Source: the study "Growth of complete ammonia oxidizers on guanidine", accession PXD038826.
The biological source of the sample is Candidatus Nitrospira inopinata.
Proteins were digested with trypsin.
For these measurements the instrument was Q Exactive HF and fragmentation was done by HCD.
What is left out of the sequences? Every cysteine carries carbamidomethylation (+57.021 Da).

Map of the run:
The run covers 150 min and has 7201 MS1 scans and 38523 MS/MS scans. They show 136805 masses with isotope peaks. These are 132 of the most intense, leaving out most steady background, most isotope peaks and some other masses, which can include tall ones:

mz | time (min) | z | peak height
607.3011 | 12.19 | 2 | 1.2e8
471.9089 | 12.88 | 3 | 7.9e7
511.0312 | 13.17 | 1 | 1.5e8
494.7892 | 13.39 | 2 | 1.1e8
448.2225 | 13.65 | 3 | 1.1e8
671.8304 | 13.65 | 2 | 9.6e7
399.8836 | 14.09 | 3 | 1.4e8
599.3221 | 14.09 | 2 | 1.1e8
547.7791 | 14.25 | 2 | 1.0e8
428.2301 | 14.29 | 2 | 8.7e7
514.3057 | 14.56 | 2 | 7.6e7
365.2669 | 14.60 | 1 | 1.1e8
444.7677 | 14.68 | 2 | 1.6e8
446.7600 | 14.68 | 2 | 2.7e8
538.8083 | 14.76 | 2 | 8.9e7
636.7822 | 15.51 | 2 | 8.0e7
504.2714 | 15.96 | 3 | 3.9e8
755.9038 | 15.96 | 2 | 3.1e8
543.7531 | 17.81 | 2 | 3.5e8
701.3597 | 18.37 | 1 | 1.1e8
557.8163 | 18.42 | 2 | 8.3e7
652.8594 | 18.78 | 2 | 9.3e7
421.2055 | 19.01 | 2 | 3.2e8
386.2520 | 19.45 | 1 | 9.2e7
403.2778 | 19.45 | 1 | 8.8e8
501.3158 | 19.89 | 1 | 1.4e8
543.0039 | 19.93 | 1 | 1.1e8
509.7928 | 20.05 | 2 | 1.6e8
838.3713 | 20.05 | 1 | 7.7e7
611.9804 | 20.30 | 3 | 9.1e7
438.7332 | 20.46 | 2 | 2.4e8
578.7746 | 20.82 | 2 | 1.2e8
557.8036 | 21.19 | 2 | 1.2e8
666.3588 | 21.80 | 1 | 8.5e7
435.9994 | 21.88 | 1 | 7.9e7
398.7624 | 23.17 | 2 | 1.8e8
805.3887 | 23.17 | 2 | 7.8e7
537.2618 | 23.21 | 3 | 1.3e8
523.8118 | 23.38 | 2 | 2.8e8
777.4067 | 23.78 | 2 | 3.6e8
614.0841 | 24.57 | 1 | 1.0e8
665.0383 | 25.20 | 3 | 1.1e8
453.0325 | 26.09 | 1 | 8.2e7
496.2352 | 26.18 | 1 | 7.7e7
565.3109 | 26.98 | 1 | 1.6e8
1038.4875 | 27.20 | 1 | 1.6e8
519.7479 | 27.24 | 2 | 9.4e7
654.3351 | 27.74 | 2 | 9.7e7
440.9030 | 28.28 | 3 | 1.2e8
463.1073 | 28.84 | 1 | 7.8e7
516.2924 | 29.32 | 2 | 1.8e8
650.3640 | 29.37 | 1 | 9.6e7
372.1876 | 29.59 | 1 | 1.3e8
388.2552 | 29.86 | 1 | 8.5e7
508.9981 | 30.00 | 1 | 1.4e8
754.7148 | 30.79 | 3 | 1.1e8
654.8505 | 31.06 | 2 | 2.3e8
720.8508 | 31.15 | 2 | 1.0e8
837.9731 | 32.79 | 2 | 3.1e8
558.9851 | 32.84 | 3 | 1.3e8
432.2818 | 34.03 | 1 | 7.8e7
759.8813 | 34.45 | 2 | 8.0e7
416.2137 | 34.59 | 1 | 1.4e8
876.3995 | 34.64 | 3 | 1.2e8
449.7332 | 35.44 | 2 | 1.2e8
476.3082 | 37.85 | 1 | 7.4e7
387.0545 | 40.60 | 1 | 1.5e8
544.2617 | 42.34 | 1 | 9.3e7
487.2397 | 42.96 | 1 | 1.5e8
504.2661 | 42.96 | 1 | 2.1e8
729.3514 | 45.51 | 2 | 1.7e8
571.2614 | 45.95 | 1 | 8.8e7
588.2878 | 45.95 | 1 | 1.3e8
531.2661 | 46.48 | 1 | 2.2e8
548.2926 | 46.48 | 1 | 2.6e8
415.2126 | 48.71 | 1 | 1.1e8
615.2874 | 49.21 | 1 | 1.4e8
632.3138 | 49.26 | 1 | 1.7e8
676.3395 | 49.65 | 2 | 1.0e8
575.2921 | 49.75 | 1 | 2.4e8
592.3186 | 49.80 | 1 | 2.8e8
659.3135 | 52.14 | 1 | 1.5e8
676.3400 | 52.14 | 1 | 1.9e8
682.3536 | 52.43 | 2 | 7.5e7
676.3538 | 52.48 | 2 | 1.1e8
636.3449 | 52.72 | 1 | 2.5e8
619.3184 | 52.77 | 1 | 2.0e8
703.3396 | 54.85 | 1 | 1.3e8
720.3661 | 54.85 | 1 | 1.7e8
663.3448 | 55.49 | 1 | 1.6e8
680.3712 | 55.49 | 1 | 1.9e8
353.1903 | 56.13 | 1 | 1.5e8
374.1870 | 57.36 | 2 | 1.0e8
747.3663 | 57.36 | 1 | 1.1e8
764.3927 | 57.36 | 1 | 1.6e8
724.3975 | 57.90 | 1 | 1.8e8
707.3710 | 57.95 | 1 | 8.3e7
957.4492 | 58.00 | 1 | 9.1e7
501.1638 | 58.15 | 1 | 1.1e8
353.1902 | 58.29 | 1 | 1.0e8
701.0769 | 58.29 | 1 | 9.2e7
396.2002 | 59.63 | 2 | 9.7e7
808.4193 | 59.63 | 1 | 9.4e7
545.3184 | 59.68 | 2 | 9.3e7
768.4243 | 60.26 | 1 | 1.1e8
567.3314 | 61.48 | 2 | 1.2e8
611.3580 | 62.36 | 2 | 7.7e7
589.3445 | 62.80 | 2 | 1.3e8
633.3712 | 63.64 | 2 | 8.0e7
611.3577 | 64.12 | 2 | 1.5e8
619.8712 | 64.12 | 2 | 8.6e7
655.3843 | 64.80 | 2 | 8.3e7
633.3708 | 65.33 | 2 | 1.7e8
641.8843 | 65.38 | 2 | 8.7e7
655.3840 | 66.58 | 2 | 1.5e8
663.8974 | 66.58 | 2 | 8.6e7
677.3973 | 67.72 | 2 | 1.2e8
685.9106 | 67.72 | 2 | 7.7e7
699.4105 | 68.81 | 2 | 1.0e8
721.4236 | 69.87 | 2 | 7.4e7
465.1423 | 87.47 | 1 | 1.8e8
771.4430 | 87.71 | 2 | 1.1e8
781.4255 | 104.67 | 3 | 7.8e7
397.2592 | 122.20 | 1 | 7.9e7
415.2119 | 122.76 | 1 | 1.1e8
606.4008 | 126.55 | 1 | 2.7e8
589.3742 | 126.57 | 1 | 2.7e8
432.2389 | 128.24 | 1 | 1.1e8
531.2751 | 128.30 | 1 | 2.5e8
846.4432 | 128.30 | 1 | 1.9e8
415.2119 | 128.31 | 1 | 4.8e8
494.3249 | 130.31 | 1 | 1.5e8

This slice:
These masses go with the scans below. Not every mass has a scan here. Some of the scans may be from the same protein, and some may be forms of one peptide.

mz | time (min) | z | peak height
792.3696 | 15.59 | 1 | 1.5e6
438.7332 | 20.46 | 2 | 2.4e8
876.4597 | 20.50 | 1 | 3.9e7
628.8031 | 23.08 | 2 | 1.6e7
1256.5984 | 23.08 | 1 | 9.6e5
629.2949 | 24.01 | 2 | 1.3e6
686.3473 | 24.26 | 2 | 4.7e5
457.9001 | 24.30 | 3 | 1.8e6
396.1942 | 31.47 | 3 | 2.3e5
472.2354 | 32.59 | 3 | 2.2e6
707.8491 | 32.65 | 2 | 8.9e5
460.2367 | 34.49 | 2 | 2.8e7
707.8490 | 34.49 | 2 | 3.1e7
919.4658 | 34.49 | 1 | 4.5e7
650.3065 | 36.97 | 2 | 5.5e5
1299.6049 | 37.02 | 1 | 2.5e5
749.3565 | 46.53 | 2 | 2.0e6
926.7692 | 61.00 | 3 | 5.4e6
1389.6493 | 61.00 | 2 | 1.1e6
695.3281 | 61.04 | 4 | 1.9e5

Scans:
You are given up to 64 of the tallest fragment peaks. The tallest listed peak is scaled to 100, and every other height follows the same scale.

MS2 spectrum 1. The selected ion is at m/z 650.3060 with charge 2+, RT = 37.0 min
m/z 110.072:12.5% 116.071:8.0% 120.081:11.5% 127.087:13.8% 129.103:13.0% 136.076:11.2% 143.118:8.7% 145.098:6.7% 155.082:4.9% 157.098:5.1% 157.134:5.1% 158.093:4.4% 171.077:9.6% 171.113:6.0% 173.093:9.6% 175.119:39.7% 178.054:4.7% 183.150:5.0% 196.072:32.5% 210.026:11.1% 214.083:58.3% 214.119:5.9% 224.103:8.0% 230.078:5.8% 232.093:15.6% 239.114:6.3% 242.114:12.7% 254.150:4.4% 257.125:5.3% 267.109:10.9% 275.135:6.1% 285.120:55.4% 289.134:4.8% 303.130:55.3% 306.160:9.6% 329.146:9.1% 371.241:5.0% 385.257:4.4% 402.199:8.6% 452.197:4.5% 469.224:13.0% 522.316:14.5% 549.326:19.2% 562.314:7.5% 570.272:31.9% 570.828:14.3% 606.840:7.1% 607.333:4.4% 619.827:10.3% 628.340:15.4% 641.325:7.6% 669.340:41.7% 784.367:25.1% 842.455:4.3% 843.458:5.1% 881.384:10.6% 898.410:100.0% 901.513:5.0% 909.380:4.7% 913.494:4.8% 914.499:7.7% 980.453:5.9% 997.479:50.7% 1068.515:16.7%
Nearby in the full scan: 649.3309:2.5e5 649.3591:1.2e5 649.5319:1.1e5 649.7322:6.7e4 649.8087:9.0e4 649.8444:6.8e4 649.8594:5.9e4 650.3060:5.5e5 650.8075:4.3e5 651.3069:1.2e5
Putative peptide: [Carbamyl]-STAVNDVTYMR
Match probability: 0.90
Fragment annotation:
136.076,immonium Y
143.118,AV-CO internal
145.098,TA-CO internal
155.082,TA-H2O internal
158.093,y1-NH3
171.113,AV internal
173.093,TA internal
175.119,y1
214.083,b2-H2O
214.119,VN internal
230.078,ND internal
232.093,b2
275.135,a3
285.120,b3-H2O
289.134,y2-NH3
303.130,b3
306.160,y2
329.146,VND internal
402.199,b4
452.197,y3-NH3
469.224,y3
570.272,y4
669.340,y5
784.367,y6
881.384,y7-NH3
898.410,y7
980.453,y8-NH3
997.479,y8
1068.515,y9

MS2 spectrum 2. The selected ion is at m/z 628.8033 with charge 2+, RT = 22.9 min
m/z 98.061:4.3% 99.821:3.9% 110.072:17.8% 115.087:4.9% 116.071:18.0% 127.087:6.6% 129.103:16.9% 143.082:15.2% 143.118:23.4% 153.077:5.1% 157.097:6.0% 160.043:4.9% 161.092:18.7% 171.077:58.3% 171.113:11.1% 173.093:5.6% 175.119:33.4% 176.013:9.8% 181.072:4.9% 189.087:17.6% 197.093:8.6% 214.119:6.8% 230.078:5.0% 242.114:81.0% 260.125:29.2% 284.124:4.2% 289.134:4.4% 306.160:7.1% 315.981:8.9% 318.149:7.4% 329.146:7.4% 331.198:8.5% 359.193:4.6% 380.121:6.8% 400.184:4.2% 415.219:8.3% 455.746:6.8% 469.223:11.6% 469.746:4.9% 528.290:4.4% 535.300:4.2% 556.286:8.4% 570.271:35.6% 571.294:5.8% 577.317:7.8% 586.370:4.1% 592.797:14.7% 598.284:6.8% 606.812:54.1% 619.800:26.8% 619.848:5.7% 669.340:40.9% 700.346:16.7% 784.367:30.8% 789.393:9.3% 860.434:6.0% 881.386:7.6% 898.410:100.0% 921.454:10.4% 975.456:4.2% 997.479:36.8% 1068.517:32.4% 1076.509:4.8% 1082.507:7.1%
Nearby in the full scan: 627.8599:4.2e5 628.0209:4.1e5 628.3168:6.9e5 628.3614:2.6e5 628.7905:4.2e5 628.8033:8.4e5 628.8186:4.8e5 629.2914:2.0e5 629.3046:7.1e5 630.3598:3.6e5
Compared with scan 1, the neutral mass is about 43.01 Da lighter. The peaks in common include that scan's y2, y3, y4, y5, y6, y7, y8 and y9. Moved by the same mass: scan 1's b2 to 189.087, b3 to 260.125, b4 to 359.193.
Putative peptide: STAVNDVTYMR
Match probability: 0.99
Fragment annotation:
143.118,AV-CO internal
161.092,a2
171.077,b2-H2O
171.113,AV internal
173.093,TA internal
175.119,y1
189.087,b2
214.119,VN internal
230.078,ND internal
242.114,b3-H2O
260.125,b3
289.134,y2-NH3
306.160,y2
329.146,VND internal
331.198,a4
359.193,b4
400.184,AVND internal
469.223,y3
570.271,y4
619.800,p-H2O++
669.340,y5
784.367,y6
881.386,y7-NH3
898.410,y7
997.479,y8
1068.517,y9

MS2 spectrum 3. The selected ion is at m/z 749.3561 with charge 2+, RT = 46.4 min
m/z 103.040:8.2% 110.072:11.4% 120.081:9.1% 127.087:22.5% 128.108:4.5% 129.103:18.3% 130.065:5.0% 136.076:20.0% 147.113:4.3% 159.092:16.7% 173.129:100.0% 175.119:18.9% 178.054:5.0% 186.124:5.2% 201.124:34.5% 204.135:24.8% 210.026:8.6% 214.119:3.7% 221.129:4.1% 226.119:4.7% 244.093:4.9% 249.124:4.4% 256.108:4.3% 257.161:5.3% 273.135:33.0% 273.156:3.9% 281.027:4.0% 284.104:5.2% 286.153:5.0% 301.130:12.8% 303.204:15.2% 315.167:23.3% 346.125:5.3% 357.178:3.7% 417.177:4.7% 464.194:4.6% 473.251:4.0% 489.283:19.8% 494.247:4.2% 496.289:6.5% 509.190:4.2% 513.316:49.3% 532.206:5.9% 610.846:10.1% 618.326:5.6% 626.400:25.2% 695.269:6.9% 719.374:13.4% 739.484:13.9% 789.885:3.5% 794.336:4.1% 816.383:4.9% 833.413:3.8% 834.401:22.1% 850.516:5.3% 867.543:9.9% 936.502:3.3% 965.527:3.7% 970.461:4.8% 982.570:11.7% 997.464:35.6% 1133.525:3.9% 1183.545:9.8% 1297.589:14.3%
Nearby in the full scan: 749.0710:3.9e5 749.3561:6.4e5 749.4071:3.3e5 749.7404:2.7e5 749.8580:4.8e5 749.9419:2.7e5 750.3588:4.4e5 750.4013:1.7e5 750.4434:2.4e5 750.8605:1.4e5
Putative peptide: TVNWYDTEWVGK
Match probability: 0.99
Fragment annotation:
129.103,y1-H2O
136.076,immonium Y
147.113,y1
159.092,immonium W
173.129,a2
186.124,y2-H2O
201.124,b2
204.135,y2
214.119,VN internal
273.135,NW-CO internal
286.153,WV internal
301.130,NW internal
303.204,y3
315.167,b3
346.125,DTE internal
417.177,TEW internal
464.194,NWY internal
489.283,y4
509.190,YDTE internal
532.206,DTEW internal
618.326,y5
719.374,y6
816.383,y7-H2O
834.401,y7
997.464,y8
1183.545,y9
1297.589,y10

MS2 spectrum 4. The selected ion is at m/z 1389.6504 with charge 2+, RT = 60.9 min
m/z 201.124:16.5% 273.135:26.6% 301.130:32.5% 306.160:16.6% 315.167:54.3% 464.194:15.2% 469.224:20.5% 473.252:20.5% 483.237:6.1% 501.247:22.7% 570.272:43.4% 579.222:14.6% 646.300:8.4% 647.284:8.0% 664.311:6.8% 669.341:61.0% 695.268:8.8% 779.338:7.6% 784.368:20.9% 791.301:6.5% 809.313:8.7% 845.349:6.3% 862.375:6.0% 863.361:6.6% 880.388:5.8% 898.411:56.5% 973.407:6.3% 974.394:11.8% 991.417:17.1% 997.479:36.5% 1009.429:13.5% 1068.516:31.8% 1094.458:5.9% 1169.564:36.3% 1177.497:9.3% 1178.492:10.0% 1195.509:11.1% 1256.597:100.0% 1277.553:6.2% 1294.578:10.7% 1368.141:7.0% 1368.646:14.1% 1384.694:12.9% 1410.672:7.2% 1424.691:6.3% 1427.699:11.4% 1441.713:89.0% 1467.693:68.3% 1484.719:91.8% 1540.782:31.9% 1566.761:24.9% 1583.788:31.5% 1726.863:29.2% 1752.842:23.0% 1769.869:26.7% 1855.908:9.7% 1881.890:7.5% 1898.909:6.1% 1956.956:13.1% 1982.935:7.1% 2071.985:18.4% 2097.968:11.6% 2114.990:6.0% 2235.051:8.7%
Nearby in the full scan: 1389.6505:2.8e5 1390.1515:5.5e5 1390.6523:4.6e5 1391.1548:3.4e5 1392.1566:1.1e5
Relative to scan 1, the neutral mass is about 1478.69 Da heavier. Shared peaks include scan 1's y2, y3, y4, y5, y6, y7, y8 and y9.
Putative peptide: TVNWYDTEWVGK[Carbamyl]STAVNDVTYMR
Match probability: 0.90
Fragment annotation:
201.124,b2
273.135,NW-CO internal
301.130,NW internal
306.160,y2
315.167,b3
464.194,NWY internal
469.224,y3
473.252,a4
483.237,b4-H2O
501.247,b4
570.272,y4
579.222,NWYD internal
646.300,b5-H2O
647.284,b5-NH3
664.311,b5
669.341,y5
779.338,b6
784.368,y6
862.375,b7-H2O
863.361,b7-NH3
880.388,b7
898.411,y7
991.417,b8-H2O
997.479,y8
1009.429,b8
1068.516,y9
1169.564,y10
1177.497,b9-H2O
1178.492,b9-NH3
1195.509,b9
1256.597,y11
1277.553,b10-NH3
1294.578,b10
1410.672,y12-NH3
1427.699,y12
1467.693,y13-NH3
1484.719,y13
1566.761,y14-NH3
1583.788,y14
1752.842,y15-NH3
1769.869,y15
1881.890,y16-NH3
1898.909,y16
1982.935,y17-NH3
2097.968,y18-NH3
2114.990,y18

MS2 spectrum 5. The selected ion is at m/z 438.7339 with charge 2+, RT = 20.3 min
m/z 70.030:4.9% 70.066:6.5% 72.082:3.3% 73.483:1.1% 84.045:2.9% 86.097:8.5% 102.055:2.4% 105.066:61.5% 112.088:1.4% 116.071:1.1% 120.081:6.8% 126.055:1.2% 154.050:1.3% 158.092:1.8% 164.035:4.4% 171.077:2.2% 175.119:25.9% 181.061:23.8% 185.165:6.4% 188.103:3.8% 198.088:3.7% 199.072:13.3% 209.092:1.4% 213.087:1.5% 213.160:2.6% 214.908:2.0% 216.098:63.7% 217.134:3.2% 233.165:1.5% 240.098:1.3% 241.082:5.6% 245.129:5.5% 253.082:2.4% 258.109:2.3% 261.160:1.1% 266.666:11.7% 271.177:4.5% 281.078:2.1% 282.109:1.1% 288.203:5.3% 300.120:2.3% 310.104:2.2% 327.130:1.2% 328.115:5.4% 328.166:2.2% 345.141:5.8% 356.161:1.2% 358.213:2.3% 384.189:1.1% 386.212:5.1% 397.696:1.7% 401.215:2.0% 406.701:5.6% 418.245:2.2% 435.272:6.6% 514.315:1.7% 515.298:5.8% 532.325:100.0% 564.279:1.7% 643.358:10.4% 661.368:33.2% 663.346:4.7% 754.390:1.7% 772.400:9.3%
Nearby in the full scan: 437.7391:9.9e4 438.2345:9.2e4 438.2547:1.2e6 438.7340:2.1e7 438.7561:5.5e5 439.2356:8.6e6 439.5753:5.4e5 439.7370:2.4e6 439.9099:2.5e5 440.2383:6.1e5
Putative peptide: SQEPFLR
Match probability: 0.99
Fragment annotation:
70.066,immonium P
84.045,immonium E-H2O
86.097,immonium L/I
102.055,immonium E
112.088,immonium R-NH3
120.081,immonium F
158.092,y1-NH3
175.119,y1
188.103,a2
198.088,b2-H2O
199.072,b2-NH3
216.098,b2
217.134,PF-CO internal
233.165,FL-CO internal
240.098,QE-H2O internal
245.129,PF internal
258.109,QE internal
261.160,FL internal
266.666,y4++
271.177,y2-NH3
288.203,y2
327.130,b3-H2O
328.115,b3-NH3
345.141,b3
358.213,PFL internal
386.212,y6-H2O++
418.245,y3-NH3
435.272,y3
514.315,y4-H2O
515.298,y4-NH3
532.325,y4
643.358,y5-H2O
661.368,y5
772.400,y6-NH3

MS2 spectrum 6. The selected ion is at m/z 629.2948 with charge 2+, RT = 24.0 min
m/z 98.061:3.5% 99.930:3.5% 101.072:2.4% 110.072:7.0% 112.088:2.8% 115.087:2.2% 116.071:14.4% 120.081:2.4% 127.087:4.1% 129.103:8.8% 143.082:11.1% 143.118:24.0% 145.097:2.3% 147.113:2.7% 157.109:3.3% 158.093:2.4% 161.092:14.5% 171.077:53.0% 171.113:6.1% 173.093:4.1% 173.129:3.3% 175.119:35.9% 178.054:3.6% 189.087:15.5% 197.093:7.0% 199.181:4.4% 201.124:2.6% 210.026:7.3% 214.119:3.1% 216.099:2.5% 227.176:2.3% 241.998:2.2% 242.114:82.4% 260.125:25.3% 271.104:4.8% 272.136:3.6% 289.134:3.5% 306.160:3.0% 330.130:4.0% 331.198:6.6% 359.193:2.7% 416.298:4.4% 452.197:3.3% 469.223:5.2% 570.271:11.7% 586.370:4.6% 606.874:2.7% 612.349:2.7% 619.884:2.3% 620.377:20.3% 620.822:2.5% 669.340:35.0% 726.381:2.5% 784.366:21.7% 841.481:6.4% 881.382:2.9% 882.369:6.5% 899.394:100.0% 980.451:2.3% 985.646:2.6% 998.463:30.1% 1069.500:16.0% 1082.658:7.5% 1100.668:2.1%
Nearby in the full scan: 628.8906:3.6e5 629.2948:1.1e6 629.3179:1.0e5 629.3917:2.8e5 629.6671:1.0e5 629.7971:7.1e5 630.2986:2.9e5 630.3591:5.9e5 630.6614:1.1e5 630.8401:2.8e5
Compared with scan 2, this peptide measures about 0.98 Da heavier. Recurring here: that scan's b3, b4, y1, y2, y3, y4, y5 and y6. Moved by the same mass: scan 2's y7 to 899.394, y8 to 998.463, y9 to 1069.500.
Putative peptide: STAVN[Deamidated]DVTYMR
Match probability: 0.99
Fragment annotation:
112.088,immonium R-NH3
143.118,AV-CO internal
145.097,TA-CO internal
157.109,y1-H2O
158.093,y1-NH3
161.092,a2
171.077,b2-H2O
171.113,AV internal
173.093,TA internal
173.129,VT-CO internal
175.119,y1
189.087,b2
201.124,VT internal
242.114,b3-H2O
260.125,b3
289.134,y2-NH3
306.160,y2
330.130,VN[Deamidated]D internal
331.198,a4
359.193,b4
452.197,y3-NH3
469.223,y3
570.271,y4
669.340,y5
784.366,y6
881.382,y7-H2O
882.369,y7-NH3
899.394,y7
980.451,y8-H2O
998.463,y8
1069.500,y9

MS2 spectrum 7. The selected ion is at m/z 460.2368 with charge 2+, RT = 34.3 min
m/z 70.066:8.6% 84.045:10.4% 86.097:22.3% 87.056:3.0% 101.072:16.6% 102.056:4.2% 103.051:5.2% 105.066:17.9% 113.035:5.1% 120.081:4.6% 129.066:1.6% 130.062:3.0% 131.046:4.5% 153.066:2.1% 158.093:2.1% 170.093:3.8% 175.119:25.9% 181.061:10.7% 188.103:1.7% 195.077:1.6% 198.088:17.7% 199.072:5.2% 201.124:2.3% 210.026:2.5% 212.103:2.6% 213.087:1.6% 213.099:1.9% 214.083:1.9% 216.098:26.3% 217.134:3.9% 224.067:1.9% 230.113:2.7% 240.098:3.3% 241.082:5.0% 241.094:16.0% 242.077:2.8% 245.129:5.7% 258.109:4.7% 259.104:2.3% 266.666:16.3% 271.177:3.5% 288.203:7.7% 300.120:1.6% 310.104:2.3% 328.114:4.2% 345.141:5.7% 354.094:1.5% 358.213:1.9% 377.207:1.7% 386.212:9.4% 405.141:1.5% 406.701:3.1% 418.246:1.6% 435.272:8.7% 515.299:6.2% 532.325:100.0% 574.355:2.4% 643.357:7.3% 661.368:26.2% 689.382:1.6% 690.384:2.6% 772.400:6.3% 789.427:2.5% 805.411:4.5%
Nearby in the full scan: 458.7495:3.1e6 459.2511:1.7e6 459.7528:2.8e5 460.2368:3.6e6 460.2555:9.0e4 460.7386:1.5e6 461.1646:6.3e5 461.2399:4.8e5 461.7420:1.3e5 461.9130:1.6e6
Against scan 5, this peptide measures about 43.01 Da heavier. Shared peaks include scan 5's y1, y2, y3, y4, y4++ and y5. Shifted by that mass: that scan's b2 to 259.104.
Putative peptide: [Carbamyl]-SQEPFLR
Match probability: 0.90
Fragment annotation:
70.066,immonium P
84.045,immonium E-H2O
86.097,immonium L/I
101.072,immonium Q
102.056,immonium E
103.051,a1
120.081,immonium F
131.046,b1
158.093,y1-NH3
175.119,y1
217.134,PF-CO internal
230.113,QE-CO internal
240.098,QE-H2O internal
241.094,b2-H2O
242.077,b2-NH3
245.129,PF internal
258.109,QE internal
259.104,b2
266.666,y4++
271.177,y2-NH3
288.203,y2
358.213,PFL internal
386.212,y6-H2O++
418.246,y3-NH3
435.272,y3
515.299,y4-NH3
532.325,y4
643.357,y5-H2O
661.368,y5
772.400,y6-NH3
789.427,y6

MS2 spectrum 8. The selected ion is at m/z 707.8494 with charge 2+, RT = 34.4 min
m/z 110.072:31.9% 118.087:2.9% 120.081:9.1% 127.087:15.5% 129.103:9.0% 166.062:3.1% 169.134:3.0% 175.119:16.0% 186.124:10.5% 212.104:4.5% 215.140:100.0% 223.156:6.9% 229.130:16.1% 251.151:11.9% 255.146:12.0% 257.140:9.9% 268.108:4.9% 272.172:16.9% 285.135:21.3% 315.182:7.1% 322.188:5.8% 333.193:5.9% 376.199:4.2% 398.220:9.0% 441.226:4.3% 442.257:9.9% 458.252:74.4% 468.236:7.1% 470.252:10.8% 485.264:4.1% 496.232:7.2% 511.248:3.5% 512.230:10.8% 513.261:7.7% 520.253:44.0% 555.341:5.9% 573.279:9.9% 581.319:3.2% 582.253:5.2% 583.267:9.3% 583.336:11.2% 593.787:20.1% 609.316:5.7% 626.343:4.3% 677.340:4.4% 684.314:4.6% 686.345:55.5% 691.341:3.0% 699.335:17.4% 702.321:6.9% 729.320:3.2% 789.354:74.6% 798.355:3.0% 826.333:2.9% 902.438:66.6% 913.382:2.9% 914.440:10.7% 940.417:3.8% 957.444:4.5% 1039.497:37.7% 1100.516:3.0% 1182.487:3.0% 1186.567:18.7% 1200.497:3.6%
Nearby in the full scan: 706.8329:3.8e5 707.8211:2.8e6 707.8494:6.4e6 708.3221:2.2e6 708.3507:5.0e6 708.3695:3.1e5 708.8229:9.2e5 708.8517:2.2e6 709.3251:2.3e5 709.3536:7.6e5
Putative peptide: GK[Carbamyl]FHLSEDWPR
Match probability: 0.75
Other possibilities: [Carbamyl]-GKFHLSEDWPR, probability 0.10
Fragment annotation (best match):
110.072,immonium H
120.081,immonium F
175.119,y1
212.104,b2-NH3
223.156,HL-CO internal
229.130,b2
251.151,HL internal
255.146,y2-NH3
257.140,FH-CO internal
272.172,y2
285.135,FH internal
376.199,b3
398.220,FHL internal
441.226,y3-NH3
458.252,y3
485.264,a4
496.232,b4-NH3
511.248,y8-H2O++
513.261,b4
520.253,y8++
573.279,y4
593.787,y9++
609.316,b5-NH3
626.343,b5
684.314,y5-H2O
699.335,p-NH3++
702.321,y5
789.354,y6
902.438,y7
940.417,b8-NH3
957.444,b8
1039.497,y8
1186.567,y9

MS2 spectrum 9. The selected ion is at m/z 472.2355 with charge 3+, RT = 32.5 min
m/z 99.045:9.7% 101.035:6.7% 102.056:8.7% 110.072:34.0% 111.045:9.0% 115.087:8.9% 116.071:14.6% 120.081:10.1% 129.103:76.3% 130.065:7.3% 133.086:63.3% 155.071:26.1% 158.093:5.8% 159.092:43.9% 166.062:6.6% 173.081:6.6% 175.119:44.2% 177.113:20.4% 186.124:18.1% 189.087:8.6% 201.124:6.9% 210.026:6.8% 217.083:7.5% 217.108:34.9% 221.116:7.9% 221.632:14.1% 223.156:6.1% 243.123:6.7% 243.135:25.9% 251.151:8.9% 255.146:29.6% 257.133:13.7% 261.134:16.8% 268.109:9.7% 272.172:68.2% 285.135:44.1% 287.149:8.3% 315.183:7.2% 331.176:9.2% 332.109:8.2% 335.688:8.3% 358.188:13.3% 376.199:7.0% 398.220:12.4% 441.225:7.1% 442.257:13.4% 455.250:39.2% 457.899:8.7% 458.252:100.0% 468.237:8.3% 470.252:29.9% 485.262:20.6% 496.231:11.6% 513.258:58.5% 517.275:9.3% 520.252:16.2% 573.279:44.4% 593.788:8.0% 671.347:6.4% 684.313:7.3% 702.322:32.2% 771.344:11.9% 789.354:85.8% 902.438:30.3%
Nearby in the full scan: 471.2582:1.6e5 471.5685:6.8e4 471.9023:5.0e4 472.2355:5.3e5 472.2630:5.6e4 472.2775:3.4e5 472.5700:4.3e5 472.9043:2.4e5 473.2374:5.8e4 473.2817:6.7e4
Putative peptide: [Carbamyl]-GKFHLSEDWPR
Match probability: 0.85
Fragment annotation:
101.035,b1
102.056,immonium E
110.072,immonium H
120.081,immonium F
158.093,y1-NH3
159.092,immonium W
175.119,y1
189.087,SE-CO internal
201.124,LS internal
217.083,SE internal
221.116,y3-NH3++
223.156,HL-CO internal
251.151,HL internal
255.146,y2-NH3
257.133,b4++
272.172,y2
285.135,FH internal
332.109,SED internal
358.188,b3-H2O
376.199,b3
398.220,FHL internal
441.225,y3-NH3
458.252,y3
485.262,a4
496.231,b4-NH3
513.258,b4
520.252,y8++
573.279,y4
593.788,y9++
684.313,y5-H2O
702.322,y5
771.344,y6-H2O
789.354,y6
902.438,y7

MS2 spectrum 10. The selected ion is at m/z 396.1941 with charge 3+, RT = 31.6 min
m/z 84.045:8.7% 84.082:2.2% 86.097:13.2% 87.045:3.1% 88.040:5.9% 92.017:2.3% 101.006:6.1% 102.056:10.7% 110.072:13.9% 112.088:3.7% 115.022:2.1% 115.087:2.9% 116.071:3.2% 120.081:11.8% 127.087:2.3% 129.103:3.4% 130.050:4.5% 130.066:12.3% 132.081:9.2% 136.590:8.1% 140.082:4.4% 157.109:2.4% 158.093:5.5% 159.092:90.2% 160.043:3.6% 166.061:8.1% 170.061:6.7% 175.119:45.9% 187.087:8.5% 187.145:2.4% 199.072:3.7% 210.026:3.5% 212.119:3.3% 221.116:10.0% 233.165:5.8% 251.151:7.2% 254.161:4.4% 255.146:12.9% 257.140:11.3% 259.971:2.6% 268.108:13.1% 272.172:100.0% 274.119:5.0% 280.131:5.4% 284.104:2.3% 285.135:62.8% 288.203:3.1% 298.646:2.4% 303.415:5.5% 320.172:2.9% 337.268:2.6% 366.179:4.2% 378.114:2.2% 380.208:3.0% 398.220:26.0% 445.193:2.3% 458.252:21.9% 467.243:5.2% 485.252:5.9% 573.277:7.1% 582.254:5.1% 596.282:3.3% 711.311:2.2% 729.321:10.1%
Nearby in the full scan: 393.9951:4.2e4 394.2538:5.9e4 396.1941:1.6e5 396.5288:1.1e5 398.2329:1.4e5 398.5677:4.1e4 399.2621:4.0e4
Against scan 9, the neutral mass is about 228.12 Da lighter. Recurring here: that scan's y1, y2, y3 and y4. Moved by the same mass: that scan's b4 to 285.135 (b2 here).
Putative peptide: FHLSEDWPR
Match probability: 0.99
Fragment annotation:
84.045,immonium E-H2O
86.097,immonium L/I
88.040,immonium D
102.056,immonium E
110.072,immonium H
112.088,immonium R-NH3
120.081,immonium F
136.590,y2++
157.109,y1-H2O
158.093,y1-NH3
159.092,immonium W
175.119,y1
221.116,y3-NH3++
251.151,HL internal
254.161,y2-H2O
255.146,y2-NH3
257.140,a2
272.172,y2
285.135,b2
298.646,b5-H2O++
380.208,b3-H2O
398.220,b3
445.193,LSED internal
458.252,y3
467.243,b4-H2O
485.252,b4
573.277,y4
596.282,b5-H2O
711.311,b6-H2O
729.321,b6

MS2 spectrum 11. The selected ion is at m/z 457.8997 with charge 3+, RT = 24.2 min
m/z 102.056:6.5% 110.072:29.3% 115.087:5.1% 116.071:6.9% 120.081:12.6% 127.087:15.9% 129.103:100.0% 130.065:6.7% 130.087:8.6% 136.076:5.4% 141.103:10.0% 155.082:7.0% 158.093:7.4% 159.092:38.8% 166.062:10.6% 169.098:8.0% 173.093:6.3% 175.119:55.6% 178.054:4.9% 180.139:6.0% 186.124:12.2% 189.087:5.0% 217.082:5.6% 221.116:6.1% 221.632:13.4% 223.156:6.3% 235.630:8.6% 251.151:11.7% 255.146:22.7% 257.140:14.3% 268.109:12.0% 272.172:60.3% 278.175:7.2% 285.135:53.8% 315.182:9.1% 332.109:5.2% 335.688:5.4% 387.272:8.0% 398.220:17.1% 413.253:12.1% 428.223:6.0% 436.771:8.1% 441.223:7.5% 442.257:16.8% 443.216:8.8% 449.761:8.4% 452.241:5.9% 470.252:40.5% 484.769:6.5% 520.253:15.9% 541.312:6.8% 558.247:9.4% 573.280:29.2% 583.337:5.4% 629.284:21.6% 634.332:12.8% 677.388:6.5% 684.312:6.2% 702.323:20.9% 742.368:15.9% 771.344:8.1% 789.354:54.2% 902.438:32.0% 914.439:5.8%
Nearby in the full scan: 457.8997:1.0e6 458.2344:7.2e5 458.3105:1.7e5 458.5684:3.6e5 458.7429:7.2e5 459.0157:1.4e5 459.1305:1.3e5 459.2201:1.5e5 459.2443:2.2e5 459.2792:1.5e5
Relative to scan 9, the neutral mass is about 43.01 Da lighter. Shared peaks include that scan's y1, y2, y4, y5, y6, y7 and y8++. Moved by the same mass, divided by the ion's charge: that scan's b4 to 470.252, b4++ to 235.630.
Putative peptide: GKFHLSEDWPR
Match probability: 0.99
Fragment annotation:
102.056,immonium E
110.072,immonium H
120.081,immonium F
158.093,y1-NH3
159.092,immonium W
169.098,b2-NH3
175.119,y1
186.124,b2
189.087,SE-CO internal
217.082,SE internal
221.116,y3-NH3++
223.156,HL-CO internal
235.630,b4++
251.151,HL internal
255.146,y2-NH3
257.140,FH-CO internal
272.172,y2
285.135,FH internal
315.182,b3-H2O
332.109,SED internal
335.688,b6++
398.220,FHL internal
441.223,y3-NH3
442.257,a4
452.241,b4-H2O
470.252,b4
520.253,y8++
573.280,y4
583.337,b5
684.312,y5-H2O
702.323,y5
771.344,y6-H2O
789.354,y6
902.438,y7
914.439,b8

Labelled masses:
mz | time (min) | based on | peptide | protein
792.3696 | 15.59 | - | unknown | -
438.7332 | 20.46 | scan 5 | SQEPFLR | amoB
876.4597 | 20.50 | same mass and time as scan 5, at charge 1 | SQEPFLR | amoB
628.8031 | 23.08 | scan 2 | STAVNDVTYMR | amoB
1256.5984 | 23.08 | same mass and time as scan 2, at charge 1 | STAVNDVTYMR | amoB
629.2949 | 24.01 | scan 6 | STAVN[Deamidated]DVTYMR | amoB
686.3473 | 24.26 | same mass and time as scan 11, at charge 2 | GKFHLSEDWPR | amoB
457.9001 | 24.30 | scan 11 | GKFHLSEDWPR | amoB
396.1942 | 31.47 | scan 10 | FHLSEDWPR | amoB
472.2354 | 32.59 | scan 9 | [Carbamyl]-GKFHLSEDWPR | amoB
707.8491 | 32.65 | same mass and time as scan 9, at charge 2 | [Carbamyl]-GKFHLSEDWPR | amoB
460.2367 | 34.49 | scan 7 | [Carbamyl]-SQEPFLR | amoB
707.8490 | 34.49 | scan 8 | GK[Carbamyl]FHLSEDWPR (site uncertain) | amoB
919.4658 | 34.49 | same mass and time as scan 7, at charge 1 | [Carbamyl]-SQEPFLR | amoB
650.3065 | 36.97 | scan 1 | [Carbamyl]-STAVNDVTYMR | amoB
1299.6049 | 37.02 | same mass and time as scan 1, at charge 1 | [Carbamyl]-STAVNDVTYMR | amoB
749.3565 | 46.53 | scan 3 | TVNWYDTEWVGK | amoB
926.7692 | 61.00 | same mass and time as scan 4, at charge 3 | TVNWYDTEWVGK[Carbamyl]STAVNDVTYMR | amoB
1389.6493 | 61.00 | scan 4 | TVNWYDTEWVGK[Carbamyl]STAVNDVTYMR | amoB
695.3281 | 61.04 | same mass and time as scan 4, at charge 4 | TVNWYDTEWVGK[Carbamyl]STAVNDVTYMR | amoB

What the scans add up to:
- Scans 1, 2, 3, 4, 5, 6, 7, 8, 9, 10 and 11: 6 peptides of Ammonia monooxygenase, subunit B (amoB, A0A0S4KWM9, Candidatus Nitrospira). These scans cover residues 38-44 and 47-80 of its 419 residues.